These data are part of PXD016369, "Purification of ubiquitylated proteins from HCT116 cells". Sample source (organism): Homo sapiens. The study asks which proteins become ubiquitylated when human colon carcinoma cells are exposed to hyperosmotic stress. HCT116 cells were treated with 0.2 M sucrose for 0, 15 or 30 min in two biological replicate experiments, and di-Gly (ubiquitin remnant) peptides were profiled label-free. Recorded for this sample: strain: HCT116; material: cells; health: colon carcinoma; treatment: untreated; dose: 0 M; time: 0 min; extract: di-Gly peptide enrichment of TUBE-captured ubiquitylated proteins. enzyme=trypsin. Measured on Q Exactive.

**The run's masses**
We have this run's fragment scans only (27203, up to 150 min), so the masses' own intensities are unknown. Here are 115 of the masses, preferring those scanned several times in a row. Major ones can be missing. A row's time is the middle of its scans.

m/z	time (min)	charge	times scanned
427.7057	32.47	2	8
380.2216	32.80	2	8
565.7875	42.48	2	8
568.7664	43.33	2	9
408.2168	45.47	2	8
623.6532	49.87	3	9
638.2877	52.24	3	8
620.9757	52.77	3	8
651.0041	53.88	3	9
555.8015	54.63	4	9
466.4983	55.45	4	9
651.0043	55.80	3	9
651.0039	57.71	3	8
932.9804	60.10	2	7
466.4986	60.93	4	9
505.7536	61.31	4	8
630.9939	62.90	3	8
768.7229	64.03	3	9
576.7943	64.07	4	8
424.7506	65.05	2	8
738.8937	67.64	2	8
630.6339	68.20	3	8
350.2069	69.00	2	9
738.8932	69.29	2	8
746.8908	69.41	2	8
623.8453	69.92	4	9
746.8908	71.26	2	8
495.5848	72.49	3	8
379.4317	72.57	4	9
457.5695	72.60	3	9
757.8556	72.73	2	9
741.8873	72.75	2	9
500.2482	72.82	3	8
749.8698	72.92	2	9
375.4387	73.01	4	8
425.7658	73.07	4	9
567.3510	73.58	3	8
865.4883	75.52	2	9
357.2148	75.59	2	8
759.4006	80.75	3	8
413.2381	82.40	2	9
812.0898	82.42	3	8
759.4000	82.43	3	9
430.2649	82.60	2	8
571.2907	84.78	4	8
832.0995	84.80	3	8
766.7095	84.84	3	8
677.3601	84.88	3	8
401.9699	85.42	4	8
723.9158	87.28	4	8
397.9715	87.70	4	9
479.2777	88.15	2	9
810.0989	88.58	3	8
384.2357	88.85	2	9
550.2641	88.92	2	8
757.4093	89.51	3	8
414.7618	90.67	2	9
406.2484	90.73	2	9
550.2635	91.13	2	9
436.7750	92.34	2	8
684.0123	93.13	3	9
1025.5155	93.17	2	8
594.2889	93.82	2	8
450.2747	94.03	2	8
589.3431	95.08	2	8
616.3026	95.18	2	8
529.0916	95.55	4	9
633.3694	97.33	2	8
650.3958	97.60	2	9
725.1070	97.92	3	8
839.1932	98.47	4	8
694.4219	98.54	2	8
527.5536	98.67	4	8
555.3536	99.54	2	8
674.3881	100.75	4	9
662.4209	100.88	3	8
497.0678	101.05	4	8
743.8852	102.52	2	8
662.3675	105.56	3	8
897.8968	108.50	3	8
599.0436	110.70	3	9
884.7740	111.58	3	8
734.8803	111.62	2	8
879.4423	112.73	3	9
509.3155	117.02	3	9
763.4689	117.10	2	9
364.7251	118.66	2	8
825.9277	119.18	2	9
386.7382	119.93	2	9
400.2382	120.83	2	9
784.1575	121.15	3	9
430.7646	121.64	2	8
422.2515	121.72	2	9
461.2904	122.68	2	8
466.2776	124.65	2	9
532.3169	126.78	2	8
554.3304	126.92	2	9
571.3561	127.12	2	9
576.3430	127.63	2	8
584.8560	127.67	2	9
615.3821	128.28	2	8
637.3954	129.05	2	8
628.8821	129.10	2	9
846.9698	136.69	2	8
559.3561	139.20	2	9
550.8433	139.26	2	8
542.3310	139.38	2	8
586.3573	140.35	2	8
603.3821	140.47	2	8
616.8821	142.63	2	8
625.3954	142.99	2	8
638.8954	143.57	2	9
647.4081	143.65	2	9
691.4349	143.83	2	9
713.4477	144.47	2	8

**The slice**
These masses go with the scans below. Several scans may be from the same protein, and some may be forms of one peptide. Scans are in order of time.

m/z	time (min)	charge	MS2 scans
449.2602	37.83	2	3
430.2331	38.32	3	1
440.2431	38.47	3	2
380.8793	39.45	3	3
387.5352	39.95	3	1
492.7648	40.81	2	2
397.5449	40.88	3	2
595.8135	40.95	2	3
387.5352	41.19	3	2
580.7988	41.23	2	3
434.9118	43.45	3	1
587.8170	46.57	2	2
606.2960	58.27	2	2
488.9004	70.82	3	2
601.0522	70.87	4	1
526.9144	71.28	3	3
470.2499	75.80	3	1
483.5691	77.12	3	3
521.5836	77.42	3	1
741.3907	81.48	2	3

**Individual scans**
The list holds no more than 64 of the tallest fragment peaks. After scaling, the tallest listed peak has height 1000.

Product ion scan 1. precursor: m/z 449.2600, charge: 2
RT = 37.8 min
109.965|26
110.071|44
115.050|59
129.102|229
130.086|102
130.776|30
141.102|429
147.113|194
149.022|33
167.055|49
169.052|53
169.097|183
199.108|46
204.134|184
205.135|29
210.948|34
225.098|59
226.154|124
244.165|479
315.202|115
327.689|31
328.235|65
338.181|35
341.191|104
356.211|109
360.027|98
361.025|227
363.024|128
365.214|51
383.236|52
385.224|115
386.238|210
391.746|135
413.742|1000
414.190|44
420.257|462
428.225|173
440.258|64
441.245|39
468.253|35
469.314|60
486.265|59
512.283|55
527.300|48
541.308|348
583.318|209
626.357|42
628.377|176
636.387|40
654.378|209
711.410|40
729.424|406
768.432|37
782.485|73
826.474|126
Annotation: 147.113 y1 +K | 244.165 y2 +P | 315.202 y3 +A | 386.238 y4 +A | 628.377 y5 +K(+114.04) | 729.424 y6 +T | 365.214 y6++ | 826.474 y7 +P | 413.742 y7++ | 169.097 b2 +AP | 512.283 b4 +TK(+114.04) | 583.318 b5 +A | 129.102 y1-H2O | 130.086 y1-NH3 | 226.154 y2-H2O | 711.410 y6-H2O | 356.211 y6-H2O++ | 141.102 a2 | 440.258 precursor-H2O++ | 199.108 int. PT | 441.245 int. PTK(+114.04) | 486.265 int. TK(+114.04)AA
Candidate peptides:
1. APTK(+114.04)AAPK (99%)

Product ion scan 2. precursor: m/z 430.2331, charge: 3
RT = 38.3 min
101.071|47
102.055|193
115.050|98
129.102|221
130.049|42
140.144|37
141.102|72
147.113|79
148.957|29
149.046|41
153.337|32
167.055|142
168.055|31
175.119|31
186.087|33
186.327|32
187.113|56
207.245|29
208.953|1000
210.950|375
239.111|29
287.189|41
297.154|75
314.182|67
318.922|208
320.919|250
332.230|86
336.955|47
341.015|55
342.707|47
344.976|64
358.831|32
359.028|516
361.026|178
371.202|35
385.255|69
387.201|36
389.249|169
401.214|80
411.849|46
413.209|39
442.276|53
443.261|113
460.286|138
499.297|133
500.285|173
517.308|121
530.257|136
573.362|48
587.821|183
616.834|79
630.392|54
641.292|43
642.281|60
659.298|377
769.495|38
Annotation: 147.113 y1 +K | 389.249 y2 +K(+114.04) | 517.308 y3 +Q | 630.392 y4 +I | 314.182 b3 +KGQ | 401.214 b4 +S | 530.257 b5 +E | 659.298 b6 +E | 129.102 y1-H2O | 499.297 y3-H2O | 500.285 y3-NH3 | 297.154 b3-NH3 | 641.292 b6-H2O | 101.071 Imm-Q | 102.055 Imm-E
Candidate peptides:
1. KGQSEEIQK(+114.04)K (95%)

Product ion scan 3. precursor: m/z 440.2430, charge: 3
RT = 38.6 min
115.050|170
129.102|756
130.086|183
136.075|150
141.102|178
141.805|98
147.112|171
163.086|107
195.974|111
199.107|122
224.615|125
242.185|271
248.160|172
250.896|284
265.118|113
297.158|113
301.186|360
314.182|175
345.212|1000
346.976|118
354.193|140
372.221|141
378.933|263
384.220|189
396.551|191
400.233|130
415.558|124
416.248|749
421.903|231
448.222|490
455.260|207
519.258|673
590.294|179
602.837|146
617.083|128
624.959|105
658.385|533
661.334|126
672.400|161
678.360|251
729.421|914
Annotation: 147.112 y1 +K | 248.160 y2 +T | 345.212 y3 +P | 416.248 y4 +A | 658.385 y5 +K(+114.04) | 729.421 y6 +A | 301.186 b3 +KTA | 448.222 b4 +M(+15.99) | 224.615 b4++ | 519.258 b5 +A | 590.294 b6 +A | 661.334 b7 +A | 129.102 y1-H2O | 130.086 y1-NH3 | 384.220 b4-CH4SO | 455.260 b5-CH4SO | 199.107 int. PT | 314.182 int. AK(+114.04)
Candidate peptides:
1. KTAM(+15.99)AAAK(+114.04)APTK (99%)

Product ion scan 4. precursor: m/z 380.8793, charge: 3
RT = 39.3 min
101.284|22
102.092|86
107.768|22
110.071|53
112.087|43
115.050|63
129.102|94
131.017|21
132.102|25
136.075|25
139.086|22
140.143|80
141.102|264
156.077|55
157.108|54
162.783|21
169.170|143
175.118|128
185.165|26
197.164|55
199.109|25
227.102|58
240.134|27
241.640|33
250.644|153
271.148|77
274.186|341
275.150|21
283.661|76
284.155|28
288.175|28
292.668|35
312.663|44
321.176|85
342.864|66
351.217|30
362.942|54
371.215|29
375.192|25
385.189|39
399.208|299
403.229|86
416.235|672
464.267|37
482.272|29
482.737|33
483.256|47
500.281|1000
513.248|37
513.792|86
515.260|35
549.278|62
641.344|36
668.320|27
Annotation: 175.118 y1 +R | 274.186 y2 +V | 403.229 y3 +E | 500.281 y4 +P | 250.644 y4++ | 271.148 b2 +RN | 399.208 b3 +Q | 641.344 b4 +K(+114.04) | 321.176 b4++ | 157.108 y1-H2O | 482.272 y4-H2O | 483.256 y4-NH3 | 241.640 y4-H2O++ | 312.663 b4-NH3++ | 371.215 a3 | 199.109 int. PE-CO | 227.102 int. PE | 112.087 Imm-R-NH3
Candidate peptides:
1. RNQK(+114.04)PEVR (99%)

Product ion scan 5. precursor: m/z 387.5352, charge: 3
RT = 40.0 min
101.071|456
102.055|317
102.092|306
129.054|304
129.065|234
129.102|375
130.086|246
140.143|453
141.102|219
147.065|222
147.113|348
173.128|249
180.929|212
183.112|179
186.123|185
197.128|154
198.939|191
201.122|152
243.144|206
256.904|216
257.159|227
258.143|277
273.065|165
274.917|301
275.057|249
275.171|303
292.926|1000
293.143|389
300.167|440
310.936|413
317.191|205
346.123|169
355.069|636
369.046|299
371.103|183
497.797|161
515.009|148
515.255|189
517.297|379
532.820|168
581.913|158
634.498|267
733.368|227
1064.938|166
Annotation: 147.113 y1 +K | 275.171 y2 +Q | 517.297 y4 +EI | 733.368 y6 +SE | 300.167 b2 +K(+114.04)G | 515.255 b4 +QS | 129.102 y1-H2O | 130.086 y1-NH3 | 257.159 y2-H2O | 258.143 y2-NH3 | 101.071 Imm-Q | 102.055 Imm-E
Candidate peptides:
1. K(+114.04)GQSEEIQK (99%)

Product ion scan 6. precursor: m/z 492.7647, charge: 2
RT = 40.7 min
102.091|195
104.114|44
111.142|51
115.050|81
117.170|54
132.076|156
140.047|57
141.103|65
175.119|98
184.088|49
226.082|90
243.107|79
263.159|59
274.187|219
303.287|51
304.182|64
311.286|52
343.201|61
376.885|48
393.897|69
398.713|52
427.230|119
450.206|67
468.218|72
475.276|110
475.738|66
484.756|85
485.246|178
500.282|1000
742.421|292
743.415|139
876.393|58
Relative to scan 4, this peptide measures about 156.10 Da lighter. The peaks in common include that scan's y1, y2 and y4. Shifted by that mass: scan 4's b3 to 243.107 (b2 here), b4 to 485.246 (b3 here).
Annotation: 175.119 y1 +R | 274.187 y2 +V | 500.282 y4 +PE | 742.421 y5 +K(+114.04) | 243.107 b2 +NQ | 485.246 b3 +K(+114.04) | 427.230 y6-NH3++ | 226.082 b2-NH3 | 468.218 b3-NH3
Candidate peptides:
1. NQK(+114.04)PEVR (90%)

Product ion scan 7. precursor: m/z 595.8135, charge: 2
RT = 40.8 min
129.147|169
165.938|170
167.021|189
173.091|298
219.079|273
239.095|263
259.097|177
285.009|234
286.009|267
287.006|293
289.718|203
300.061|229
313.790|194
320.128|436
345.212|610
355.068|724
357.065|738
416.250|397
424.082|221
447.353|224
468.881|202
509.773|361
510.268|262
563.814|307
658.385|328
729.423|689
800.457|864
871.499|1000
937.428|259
Against scan 3, this peptide measures about 128.09 Da lighter. The peaks in common include scan 3's y3, y4, y5 and y6. Shifted by that mass: scan 3's b3 to 173.091 (b2 here), b4 to 320.128 (b3 here).
Annotation: 345.212 y3 +PTK | 416.250 y4 +A | 658.385 y5 +K(+114.04) | 729.423 y6 +A | 800.457 y7 +A | 871.499 y8 +A | 509.773 y9++ +M(+15.99) | 173.091 b2 +TA | 320.128 b3 +M(+15.99) | 563.814 precursor-CH4SO++ | 219.079 int. AM(+15.99)
Candidate peptides:
1. TAM(+15.99)AAAK(+114.04)APTK (99%)

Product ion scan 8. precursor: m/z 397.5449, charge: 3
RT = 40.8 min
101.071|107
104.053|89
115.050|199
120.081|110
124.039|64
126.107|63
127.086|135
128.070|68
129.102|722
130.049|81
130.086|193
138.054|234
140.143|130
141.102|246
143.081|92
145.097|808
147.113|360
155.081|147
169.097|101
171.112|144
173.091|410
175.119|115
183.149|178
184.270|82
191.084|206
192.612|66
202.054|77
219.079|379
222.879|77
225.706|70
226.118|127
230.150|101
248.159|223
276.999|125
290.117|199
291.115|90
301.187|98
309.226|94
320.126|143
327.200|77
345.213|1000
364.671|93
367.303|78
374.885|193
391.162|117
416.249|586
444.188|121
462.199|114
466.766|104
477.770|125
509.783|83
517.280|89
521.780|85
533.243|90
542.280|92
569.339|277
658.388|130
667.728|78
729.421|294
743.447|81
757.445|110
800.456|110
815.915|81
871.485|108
The same neutral mass as scan 7, at another charge and at about the same time. The peaks in common include scan 7's b2, b3, y3, y4, y5, y6, y7 and y8.
Annotation: 147.113 y1 +K | 248.159 y2 +T | 345.213 y3 +P | 416.249 y4 +A | 658.388 y5 +K(+114.04) | 729.421 y6 +A | 800.456 y7 +A | 871.485 y8 +A | 173.091 b2 +TA | 320.126 b3 +M(+15.99) | 391.162 b4 +A | 462.199 b5 +A | 533.243 b6 +A | 129.102 y1-H2O | 130.086 y1-NH3 | 230.150 y2-H2O | 327.200 y3-H2O | 155.081 b2-H2O | 444.188 b5-H2O | 145.097 a2 | 141.102 int. AP-CO | 143.081 int. AA | 169.097 int. AP | 191.084 int. AM(+15.99)-CO | 219.079 int. AM(+15.99) | 290.117 int. AM(+15.99)A | 104.053 Imm-M
Candidate peptides:
1. TAM(+15.99)AAAK(+114.04)APTK (99%)

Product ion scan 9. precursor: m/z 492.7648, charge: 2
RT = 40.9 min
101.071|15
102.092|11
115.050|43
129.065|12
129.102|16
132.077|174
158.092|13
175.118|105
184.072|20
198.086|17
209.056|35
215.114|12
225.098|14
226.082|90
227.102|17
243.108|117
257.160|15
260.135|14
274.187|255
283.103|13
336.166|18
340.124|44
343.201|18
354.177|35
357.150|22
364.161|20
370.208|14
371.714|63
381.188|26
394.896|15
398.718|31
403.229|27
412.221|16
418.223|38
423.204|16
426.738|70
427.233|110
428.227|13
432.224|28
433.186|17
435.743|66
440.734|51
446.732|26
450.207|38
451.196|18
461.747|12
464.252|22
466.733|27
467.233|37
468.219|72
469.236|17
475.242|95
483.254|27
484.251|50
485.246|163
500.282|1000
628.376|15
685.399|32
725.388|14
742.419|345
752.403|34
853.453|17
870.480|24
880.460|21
The same precursor as scan 6 and at about the same time. Shared peaks include that scan's b2, b3, y1, y2, y4 and y5.
Annotation: 175.118 y1 +R | 274.187 y2 +V | 403.229 y3 +E | 500.282 y4 +P | 742.419 y5 +K(+114.04) | 371.714 y5++ | 870.480 y6 +Q | 435.743 y6++ | 243.108 b2 +NQ | 485.246 b3 +K(+114.04) | 158.092 y1-NH3 | 257.160 y2-NH3 | 483.254 y4-NH3 | 725.388 y5-NH3 | 853.453 y6-NH3 | 426.738 y6-H2O++ | 427.233 y6-NH3++ | 225.098 b2-H2O | 226.082 b2-NH3 | 467.233 b3-H2O | 468.219 b3-NH3 | 215.114 a2 | 484.251 precursor-NH3++ | 227.102 int. PE | 469.236 int. K(+114.04)PE | 101.071 Imm-Q
Candidate peptides:
1. NQK(+114.04)PEVR (99%)

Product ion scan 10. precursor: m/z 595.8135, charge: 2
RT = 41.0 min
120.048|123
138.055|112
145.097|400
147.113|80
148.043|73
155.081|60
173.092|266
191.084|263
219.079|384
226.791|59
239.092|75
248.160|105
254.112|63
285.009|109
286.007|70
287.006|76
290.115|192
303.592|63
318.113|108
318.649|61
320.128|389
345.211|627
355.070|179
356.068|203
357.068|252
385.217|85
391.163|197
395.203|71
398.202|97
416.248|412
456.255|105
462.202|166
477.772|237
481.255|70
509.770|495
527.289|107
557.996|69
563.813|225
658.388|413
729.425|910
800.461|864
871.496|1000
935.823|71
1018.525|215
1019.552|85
Same precursor as scan 7 and at about the same time. Shared peaks include that scan's b3, y3, y4, y5, y6, y7, y8 and y9++.
Annotation: 147.113 y1 +K | 248.160 y2 +T | 345.211 y3 +P | 416.248 y4 +A | 658.388 y5 +K(+114.04) | 729.425 y6 +A | 800.461 y7 +A | 871.496 y8 +A | 1018.525 y9 +M(+15.99) | 509.770 y9++ | 173.092 b2 +TA | 320.128 b3 +M(+15.99) | 391.163 b4 +A | 462.202 b5 +A | 477.772 y9-CH4SO++ | 155.081 b2-H2O | 398.202 b5-CH4SO | 145.097 a2 | 563.813 precursor-CH4SO++ | 191.084 int. AM(+15.99)-CO | 219.079 int. AM(+15.99) | 290.115 int. AM(+15.99)A | 385.217 int. AAK(+114.04) | 456.255 int. AAAK(+114.04)
Candidate peptides:
1. TAM(+15.99)AAAK(+114.04)APTK (99%)

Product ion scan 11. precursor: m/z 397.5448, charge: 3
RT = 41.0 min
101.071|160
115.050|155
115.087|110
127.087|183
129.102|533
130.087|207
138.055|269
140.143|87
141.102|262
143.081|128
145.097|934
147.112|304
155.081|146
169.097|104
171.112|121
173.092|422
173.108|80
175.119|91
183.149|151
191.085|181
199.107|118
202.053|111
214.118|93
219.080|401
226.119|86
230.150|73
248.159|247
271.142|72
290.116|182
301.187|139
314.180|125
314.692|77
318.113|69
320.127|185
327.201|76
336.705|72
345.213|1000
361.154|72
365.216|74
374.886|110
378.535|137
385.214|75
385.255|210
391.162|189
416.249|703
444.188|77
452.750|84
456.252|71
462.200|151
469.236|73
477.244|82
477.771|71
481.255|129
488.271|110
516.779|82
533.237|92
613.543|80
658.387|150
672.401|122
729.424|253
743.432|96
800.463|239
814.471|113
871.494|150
The same neutral mass as scan 7, at another charge and at about the same time. The peaks in common include that scan's b2, b3, y3, y4, y5, y6, y7 and y8.
Annotation: 147.112 y1 +K | 248.159 y2 +T | 345.213 y3 +P | 173.108 y3++ | 416.249 y4 +A | 658.387 y5 +K(+114.04) | 729.424 y6 +A | 365.216 y6++ | 800.463 y7 +A | 871.494 y8 +A | 173.092 b2 +TA | 320.127 b3 +M(+15.99) | 391.162 b4 +A | 462.200 b5 +A | 533.237 b6 +A | 129.102 y1-H2O | 130.087 y1-NH3 | 230.150 y2-H2O | 327.201 y3-H2O | 155.081 b2-H2O | 444.188 b5-H2O | 469.236 b6-CH4SO | 145.097 a2 | 115.087 int. AA-CO | 141.102 int. AP-CO | 143.081 int. AA | 169.097 int. AP | 171.112 int. PT-CO | 191.085 int. AM(+15.99)-CO | 199.107 int. PT | 214.118 int. AAA | 219.080 int. AM(+15.99) | 290.116 int. AM(+15.99)A | 314.180 int. AK(+114.04) | 361.154 int. AM(+15.99)AA | 456.252 int. AAAK(+114.04)
Candidate peptides:
1. TAM(+15.99)AAAK(+114.04)APTK (99%)

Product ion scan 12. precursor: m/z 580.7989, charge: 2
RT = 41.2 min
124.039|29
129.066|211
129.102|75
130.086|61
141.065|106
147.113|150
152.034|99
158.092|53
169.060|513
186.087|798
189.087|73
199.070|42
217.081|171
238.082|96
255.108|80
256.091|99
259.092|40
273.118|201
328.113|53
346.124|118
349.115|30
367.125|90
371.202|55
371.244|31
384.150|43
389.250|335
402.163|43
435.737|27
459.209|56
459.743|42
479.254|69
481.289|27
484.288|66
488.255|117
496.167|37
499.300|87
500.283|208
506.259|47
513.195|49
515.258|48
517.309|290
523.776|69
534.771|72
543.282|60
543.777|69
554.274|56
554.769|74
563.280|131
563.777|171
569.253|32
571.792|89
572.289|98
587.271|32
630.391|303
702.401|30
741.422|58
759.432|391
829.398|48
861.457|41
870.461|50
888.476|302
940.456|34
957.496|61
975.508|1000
Against scan 2, this peptide measures about 128.09 Da lighter. The peaks in common include that scan's y1, y2, y3 and y4. Shifted by that mass: scan 2's b3 to 186.087 (b2 here), b4 to 273.118 (b3 here), b5 to 402.163 (b4 here).
Annotation: 147.113 y1 +K | 389.250 y2 +K(+114.04) | 517.309 y3 +Q | 630.391 y4 +I | 759.432 y5 +E | 888.476 y6 +E | 975.508 y7 +S | 488.255 y7++ | 186.087 b2 +GQ | 273.118 b3 +S | 402.163 b4 +E | 129.102 y1-H2O | 130.086 y1-NH3 | 499.300 y3-H2O | 500.283 y3-NH3 | 741.422 y5-H2O | 870.461 y6-H2O | 435.737 y6-H2O++ | 957.496 y7-H2O | 479.254 y7-H2O++ | 543.282 y8-H2O++ | 543.777 y8-NH3++ | 169.060 b2-NH3 | 255.108 b3-H2O | 256.091 b3-NH3 | 384.150 b4-H2O | 513.195 b5-H2O | 158.092 a2 | 571.792 precursor-H2O++ | 572.289 precursor-NH3++ | 189.087 int. SE-CO | 199.070 int. SE-H2O | 217.081 int. SE | 259.092 int. EE | 328.113 int. SEE-H2O | 346.124 int. SEE | 371.202 int. QK(+114.04) | 459.209 int. SEEI | 484.288 int. IQK(+114.04)
Candidate peptides:
1. GQSEEIQK(+114.04)K (99%)

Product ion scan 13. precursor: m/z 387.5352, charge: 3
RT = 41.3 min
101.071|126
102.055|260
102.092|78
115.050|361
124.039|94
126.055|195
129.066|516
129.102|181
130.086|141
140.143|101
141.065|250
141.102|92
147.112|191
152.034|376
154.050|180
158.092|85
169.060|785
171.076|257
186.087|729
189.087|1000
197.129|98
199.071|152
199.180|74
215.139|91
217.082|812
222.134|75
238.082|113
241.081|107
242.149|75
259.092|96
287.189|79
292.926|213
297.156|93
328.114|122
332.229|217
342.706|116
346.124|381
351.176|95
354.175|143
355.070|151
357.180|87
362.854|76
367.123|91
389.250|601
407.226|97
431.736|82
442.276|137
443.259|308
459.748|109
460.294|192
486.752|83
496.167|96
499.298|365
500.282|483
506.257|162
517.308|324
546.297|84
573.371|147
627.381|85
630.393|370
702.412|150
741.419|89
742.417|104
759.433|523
The same neutral mass as scan 12, in a different charge state and at about the same time. Shared peaks include scan 12's b2, y1, y2, y3, y4 and y5.
Annotation: 147.112 y1 +K | 389.250 y2 +K(+114.04) | 517.308 y3 +Q | 630.393 y4 +I | 759.433 y5 +E | 186.087 b2 +GQ | 129.102 y1-H2O | 130.086 y1-NH3 | 499.298 y3-H2O | 500.282 y3-NH3 | 741.419 y5-H2O | 169.060 b2-NH3 | 158.092 a2 | 328.114 int. SEE-H2O | 346.124 int. SEE | 101.071 Imm-Q | 102.055 Imm-E
Candidate peptides:
1. GQSEEIQK(+114.04)K (99%)

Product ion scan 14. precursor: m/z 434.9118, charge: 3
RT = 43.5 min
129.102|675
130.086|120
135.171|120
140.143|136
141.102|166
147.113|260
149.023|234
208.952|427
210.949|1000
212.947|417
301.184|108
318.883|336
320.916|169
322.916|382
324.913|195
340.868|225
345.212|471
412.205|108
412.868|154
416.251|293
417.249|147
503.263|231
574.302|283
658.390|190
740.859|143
Against scan 3, the neutral mass is about 15.99 Da lighter. Recurring here: scan 3's b3, y1, y3, y4 and y5. Moved by the same mass: that scan's b5 to 503.263, b6 to 574.302.
Annotation: 147.113 y1 +K | 345.212 y3 +PT | 416.251 y4 +A | 658.390 y5 +K(+114.04) | 301.184 b3 +KTA | 503.263 b5 +MA | 574.302 b6 +A | 129.102 y1-H2O | 130.086 y1-NH3
Candidate peptides:
1. KTAMAAAK(+114.04)APTK (99%)

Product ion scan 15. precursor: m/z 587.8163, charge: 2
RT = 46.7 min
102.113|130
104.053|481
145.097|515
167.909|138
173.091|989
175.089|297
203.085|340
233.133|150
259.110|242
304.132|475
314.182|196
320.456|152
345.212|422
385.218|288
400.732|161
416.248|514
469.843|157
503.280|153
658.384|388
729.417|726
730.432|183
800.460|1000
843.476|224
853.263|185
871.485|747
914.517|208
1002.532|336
Against scan 7, this peptide measures about 15.99 Da lighter. Shared peaks include that scan's b2, y3, y4, y5, y6, y7 and y8. Shifted by that mass: scan 7's b3 to 304.132.
Annotation: 345.212 y3 +PTK | 416.248 y4 +A | 658.384 y5 +K(+114.04) | 729.417 y6 +A | 800.460 y7 +A | 400.732 y7++ | 871.485 y8 +A | 1002.532 y9 +M | 173.091 b2 +TA | 304.132 b3 +M | 145.097 a2 | 175.089 int. AM-CO | 203.085 int. AM | 314.182 int. AK(+114.04) | 385.218 int. AAK(+114.04) | 104.053 Imm-M
Candidate peptides:
1. TAMAAAK(+114.04)APTK (99%)

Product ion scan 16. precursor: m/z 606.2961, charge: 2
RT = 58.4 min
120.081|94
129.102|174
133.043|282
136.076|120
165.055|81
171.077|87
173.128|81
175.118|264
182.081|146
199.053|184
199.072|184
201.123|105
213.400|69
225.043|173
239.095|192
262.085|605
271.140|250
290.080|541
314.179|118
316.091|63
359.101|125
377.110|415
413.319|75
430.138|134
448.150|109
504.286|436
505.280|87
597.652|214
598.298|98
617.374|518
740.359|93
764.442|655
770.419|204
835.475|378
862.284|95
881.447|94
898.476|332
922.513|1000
Annotation: 175.118 y1 +R | 504.286 y3 +SK(+114.04) | 617.374 y4 +L | 764.442 y5 +F | 835.475 y6 +A | 922.513 y7 +S | 290.080 b2 +C(+57.02)E | 377.110 b3 +S | 448.150 b4 +A | 359.101 b3-H2O | 430.138 b4-H2O | 133.043 a1 | 262.085 a2 | 173.128 int. LS-CO | 201.123 int. LS | 120.081 Imm-F
Candidate peptides:
1. C(+57.02)ESAFLSK(+114.04)R (99%)

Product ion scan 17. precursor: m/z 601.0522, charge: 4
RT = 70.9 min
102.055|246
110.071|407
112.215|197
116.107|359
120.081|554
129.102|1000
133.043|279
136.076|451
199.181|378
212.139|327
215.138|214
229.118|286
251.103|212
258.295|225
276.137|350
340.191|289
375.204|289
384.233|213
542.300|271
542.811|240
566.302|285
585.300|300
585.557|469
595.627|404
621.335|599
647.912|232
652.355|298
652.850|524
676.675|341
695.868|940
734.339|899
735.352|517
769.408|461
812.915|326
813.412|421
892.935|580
Annotation: 340.191 y6++ | 652.355 y11++ | 695.868 y12++ +S | 769.408 y13++ +F | 812.915 y14++ +S | 892.935 y15++ +C(+57.02) | 595.627 y15+++ | 276.137 b2 +M(+15.99)K | 375.204 b3 +V | 212.139 b2-CH4SO | 102.055 Imm-E | 110.071 Imm-H | 120.081 Imm-F | 133.043 Imm-C(cam) | 136.076 Imm-Y | 813.412 y14++ isotope
Candidate peptides:
1. M(+15.99)KVELC(+57.02)SFSGYKIYPGHGRR (90%)

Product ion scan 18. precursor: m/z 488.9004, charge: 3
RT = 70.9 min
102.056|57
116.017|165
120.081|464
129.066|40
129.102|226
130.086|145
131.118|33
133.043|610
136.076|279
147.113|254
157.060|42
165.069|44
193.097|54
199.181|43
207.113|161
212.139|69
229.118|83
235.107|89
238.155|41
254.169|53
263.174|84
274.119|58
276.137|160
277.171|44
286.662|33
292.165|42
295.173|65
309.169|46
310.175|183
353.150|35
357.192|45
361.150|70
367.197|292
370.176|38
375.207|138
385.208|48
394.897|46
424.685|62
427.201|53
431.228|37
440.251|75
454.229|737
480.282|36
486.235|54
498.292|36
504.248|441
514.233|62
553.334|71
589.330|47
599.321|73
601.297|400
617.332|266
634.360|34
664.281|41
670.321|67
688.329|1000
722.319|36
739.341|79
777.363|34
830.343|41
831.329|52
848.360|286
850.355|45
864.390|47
Compared with scan 17, the neutral mass is about 936.50 Da lighter. The peaks in common include scan 17's b2 and b3. Moved by the same mass, divided by the ion's charge: scan 17's y15++ to 424.685 (y7++ here).
Annotation: 147.113 y1 +K | 310.175 y2 +Y | 367.197 y3 +G | 454.229 y4 +S | 601.297 y5 +F | 688.329 y6 +S | 848.360 y7 +C(+57.02) | 424.685 y7++ | 276.137 b2 +M(+15.99)K | 375.207 b3 +V | 504.248 b4 +E | 617.332 b5 +L | 309.169 b5++ | 777.363 b6 +C(+57.02) | 864.390 b7 +S | 129.102 y1-H2O | 130.086 y1-NH3 | 292.165 y2-H2O | 670.321 y6-H2O | 830.343 y7-H2O | 831.329 y7-NH3 | 212.139 b2-CH4SO | 357.192 b3-H2O | 440.251 b4-CH4SO | 486.235 b4-H2O | 553.334 b5-CH4SO | 599.321 b5-H2O | 207.113 int. SF-CO | 229.118 int. VE | 235.107 int. SF | 102.056 Imm-E | 120.081 Imm-F | 133.043 Imm-C(cam) | 136.076 Imm-Y
Candidate peptides:
1. M(+15.99)KVELC(+57.02)SFSGYK (99%)

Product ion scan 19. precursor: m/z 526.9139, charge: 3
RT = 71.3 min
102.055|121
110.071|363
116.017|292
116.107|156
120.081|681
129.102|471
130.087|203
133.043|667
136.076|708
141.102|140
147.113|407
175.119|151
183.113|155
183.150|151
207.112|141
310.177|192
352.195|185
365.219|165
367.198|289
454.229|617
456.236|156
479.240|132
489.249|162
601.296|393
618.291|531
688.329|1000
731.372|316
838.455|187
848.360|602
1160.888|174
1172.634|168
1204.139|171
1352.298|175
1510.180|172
Compared with scan 18, the neutral mass is about 114.04 Da heavier. The peaks in common include scan 18's y1, y2, y3, y4, y5, y6 and y7. Moved by the same mass: that scan's b3 to 489.249, b4 to 618.291, b5 to 731.372.
Annotation: 147.113 y1 +K | 310.177 y2 +Y | 367.198 y3 +G | 454.229 y4 +S | 601.296 y5 +F | 688.329 y6 +S | 848.360 y7 +C(+57.02) | 489.249 b3 +M(+15.99)K(+114.04)V | 618.291 b4 +E | 731.372 b5 +L | 129.102 y1-H2O | 130.087 y1-NH3 | 102.055 Imm-E | 120.081 Imm-F | 133.043 Imm-C(cam) | 136.076 Imm-Y
Candidate peptides:
1. M(+15.99)K(+114.04)VELC(+57.02)SFSGYK (99%)

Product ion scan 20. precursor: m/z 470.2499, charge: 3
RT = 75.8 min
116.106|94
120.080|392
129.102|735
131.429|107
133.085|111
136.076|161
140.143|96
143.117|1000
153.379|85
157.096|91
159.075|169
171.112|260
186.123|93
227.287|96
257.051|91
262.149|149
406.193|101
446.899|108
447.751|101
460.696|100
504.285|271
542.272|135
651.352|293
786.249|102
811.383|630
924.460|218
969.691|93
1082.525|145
Annotation: 262.149 y2 +SR | 504.285 y3 +K(+114.04) | 651.352 y4 +F | 811.383 y5 +C(+57.02) | 406.193 y5++ | 924.460 y6 +L | 1082.525 y8 +SA | 171.112 b2 +GL | 143.117 a2 | 129.102 int. GV-CO | 157.096 int. GV | 159.075 int. SA | 120.080 Imm-F
Candidate peptides:
1. GLGVSALC(+57.02)FK(+114.04)SR (99%)

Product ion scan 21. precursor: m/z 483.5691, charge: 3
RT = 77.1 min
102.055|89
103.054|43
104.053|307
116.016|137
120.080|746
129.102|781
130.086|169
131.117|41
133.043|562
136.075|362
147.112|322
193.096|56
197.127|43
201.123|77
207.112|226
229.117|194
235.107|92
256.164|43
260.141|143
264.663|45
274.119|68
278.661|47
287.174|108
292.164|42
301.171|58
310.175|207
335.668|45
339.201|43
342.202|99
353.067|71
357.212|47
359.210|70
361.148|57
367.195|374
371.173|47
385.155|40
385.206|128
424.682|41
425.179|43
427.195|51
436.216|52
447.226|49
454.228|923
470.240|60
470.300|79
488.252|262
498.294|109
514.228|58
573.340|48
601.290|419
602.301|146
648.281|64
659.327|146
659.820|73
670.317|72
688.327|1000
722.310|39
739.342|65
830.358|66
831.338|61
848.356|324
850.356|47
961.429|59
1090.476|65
Relative to scan 18, the neutral mass is about 15.99 Da lighter. The peaks in common include that scan's y1, y2, y3, y4, y5, y6, y7 and y7++. Shifted by that mass, divided by the ion's charge: that scan's b2 to 260.141, b3 to 359.210, b4 to 488.252, b5++ to 301.171.
Annotation: 147.112 y1 +K | 310.175 y2 +Y | 367.195 y3 +G | 454.228 y4 +S | 601.290 y5 +F | 688.327 y6 +S | 848.356 y7 +C(+57.02) | 424.682 y7++ | 1090.476 y9 +EL | 659.327 y11++ +KV | 260.141 b2 +MK | 359.210 b3 +V | 488.252 b4 +E | 301.171 b5++ +L | 129.102 y1-H2O | 130.086 y1-NH3 | 436.216 y4-H2O | 670.317 y6-H2O | 831.338 y7-NH3 | 470.240 b4-H2O | 292.164 b5-H2O++ | 201.123 int. VE-CO | 207.112 int. SF-CO | 229.117 int. VE | 235.107 int. SF | 274.119 int. LC(+57.02) | 339.201 int. KVE-H2O | 342.202 int. VEL | 357.212 int. KVE | 102.055 Imm-E | 104.053 Imm-M | 120.080 Imm-F | 133.043 Imm-C(cam) | 136.075 Imm-Y
Candidate peptides:
1. MKVELC(+57.02)SFSGYK (99%)

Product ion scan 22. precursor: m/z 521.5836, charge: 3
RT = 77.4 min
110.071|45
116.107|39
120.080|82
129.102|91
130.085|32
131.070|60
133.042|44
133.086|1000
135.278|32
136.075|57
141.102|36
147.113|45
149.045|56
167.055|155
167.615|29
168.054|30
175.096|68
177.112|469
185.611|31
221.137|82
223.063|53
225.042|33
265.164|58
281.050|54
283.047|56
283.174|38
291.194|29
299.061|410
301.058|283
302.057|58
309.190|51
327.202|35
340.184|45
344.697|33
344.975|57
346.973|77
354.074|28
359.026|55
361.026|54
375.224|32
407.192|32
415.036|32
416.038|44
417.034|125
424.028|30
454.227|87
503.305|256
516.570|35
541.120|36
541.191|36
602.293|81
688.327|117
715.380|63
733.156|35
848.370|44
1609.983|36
Compared with scan 19, the neutral mass is about 15.99 Da lighter. Recurring here: scan 19's y1, y4, y6 and y7. Shifted by that mass: scan 19's b4 to 602.293, b5 to 715.380.
Annotation: 147.113 y1 +K | 454.227 y4 +SGY | 688.327 y6 +SF | 848.370 y7 +C(+57.02) | 602.293 b4 | 715.380 b5 +L | 129.102 y1-H2O | 130.085 y1-NH3 | 120.080 Imm-F | 133.042 Imm-C(cam) | 136.075 Imm-Y
Candidate peptides:
1. MK(+114.04)VELC(+57.02)SFSGYK (90%)

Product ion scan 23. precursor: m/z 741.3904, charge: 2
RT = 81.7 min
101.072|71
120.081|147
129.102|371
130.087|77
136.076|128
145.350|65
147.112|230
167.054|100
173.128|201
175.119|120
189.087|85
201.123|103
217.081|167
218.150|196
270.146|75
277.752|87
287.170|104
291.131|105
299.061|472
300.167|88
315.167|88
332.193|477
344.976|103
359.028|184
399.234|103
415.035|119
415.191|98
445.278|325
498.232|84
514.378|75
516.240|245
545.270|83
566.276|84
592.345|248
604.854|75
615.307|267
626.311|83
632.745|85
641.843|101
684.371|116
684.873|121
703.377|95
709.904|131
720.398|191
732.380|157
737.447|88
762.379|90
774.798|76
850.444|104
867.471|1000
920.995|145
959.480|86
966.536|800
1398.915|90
Annotation: 147.112 y1 +K | 218.150 y2 +A | 332.193 y3 +N | 445.278 y4 +L | 592.345 y5 +F | 720.398 y6 +Q | 867.471 y7 +F | 966.536 y8 +V | 217.081 b2 +TD | 516.240 b4 +GK(+114.04) | 615.307 b5 +V | 762.379 b6 +F | 129.102 y1-H2O | 130.087 y1-NH3 | 201.123 y2-NH3 | 315.167 y3-NH3 | 703.377 y6-NH3 | 850.444 y7-NH3 | 498.232 b4-H2O | 189.087 a2 | 732.380 precursor-H2O++ | 300.167 int. GK(+114.04) | 399.234 int. GK(+114.04)V | 415.191 int. DGK(+114.04) | 101.072 Imm-Q | 120.081 Imm-F
Candidate peptides:
1. TDGK(+114.04)VFQFLNAK (99%)

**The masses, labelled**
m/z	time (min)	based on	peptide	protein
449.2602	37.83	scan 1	APTK(+114.04)AAPK	RPL24
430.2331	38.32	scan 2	KGQSEEIQK(+114.04)K	RPL24
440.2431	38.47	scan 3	KTAM(+15.99)AAAK(+114.04)APTK	RPL24
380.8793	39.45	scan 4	RNQK(+114.04)PEVR	RPL24
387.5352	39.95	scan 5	K(+114.04)GQSEEIQK	RPL24
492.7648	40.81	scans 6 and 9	NQK(+114.04)PEVR	RPL24
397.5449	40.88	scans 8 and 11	TAM(+15.99)AAAK(+114.04)APTK	RPL24
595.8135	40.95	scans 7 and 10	TAM(+15.99)AAAK(+114.04)APTK	RPL24
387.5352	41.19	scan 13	GQSEEIQK(+114.04)K	RPL24
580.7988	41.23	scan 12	GQSEEIQK(+114.04)K	RPL24
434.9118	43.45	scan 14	KTAMAAAK(+114.04)APTK	RPL24
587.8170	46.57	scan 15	TAMAAAK(+114.04)APTK	RPL24
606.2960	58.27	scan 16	C(+57.02)ESAFLSK(+114.04)R	RPL24
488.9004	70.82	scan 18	M(+15.99)KVELC(+57.02)SFSGYK	RPL24
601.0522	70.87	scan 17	M(+15.99)KVELC(+57.02)SFSGYKIYPGHGRR	RPL24
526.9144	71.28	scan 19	M(+15.99)K(+114.04)VELC(+57.02)SFSGYK	RPL24
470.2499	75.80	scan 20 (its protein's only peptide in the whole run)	GLGVSALC(+57.02)FK(+114.04)SR	WDR6 (rests on one peptide)
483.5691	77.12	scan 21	MKVELC(+57.02)SFSGYK	RPL24
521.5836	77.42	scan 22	MK(+114.04)VELC(+57.02)SFSGYK	RPL24
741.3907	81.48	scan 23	TDGK(+114.04)VFQFLNAK	RPL24

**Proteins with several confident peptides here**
- Scans 1, 2, 3, 4, 5, 6, 7, 8, 9, 10, 11, 12, 13, 14, 15, 16, 17, 18, 19, 21, 22 and 23: 12 peptides of Large ribosomal subunit protein eL24 (RPL24, P83731). These scans cover residues 1-20, 24-44, 61-70, 94-101 and 124-139 of its 157 residues.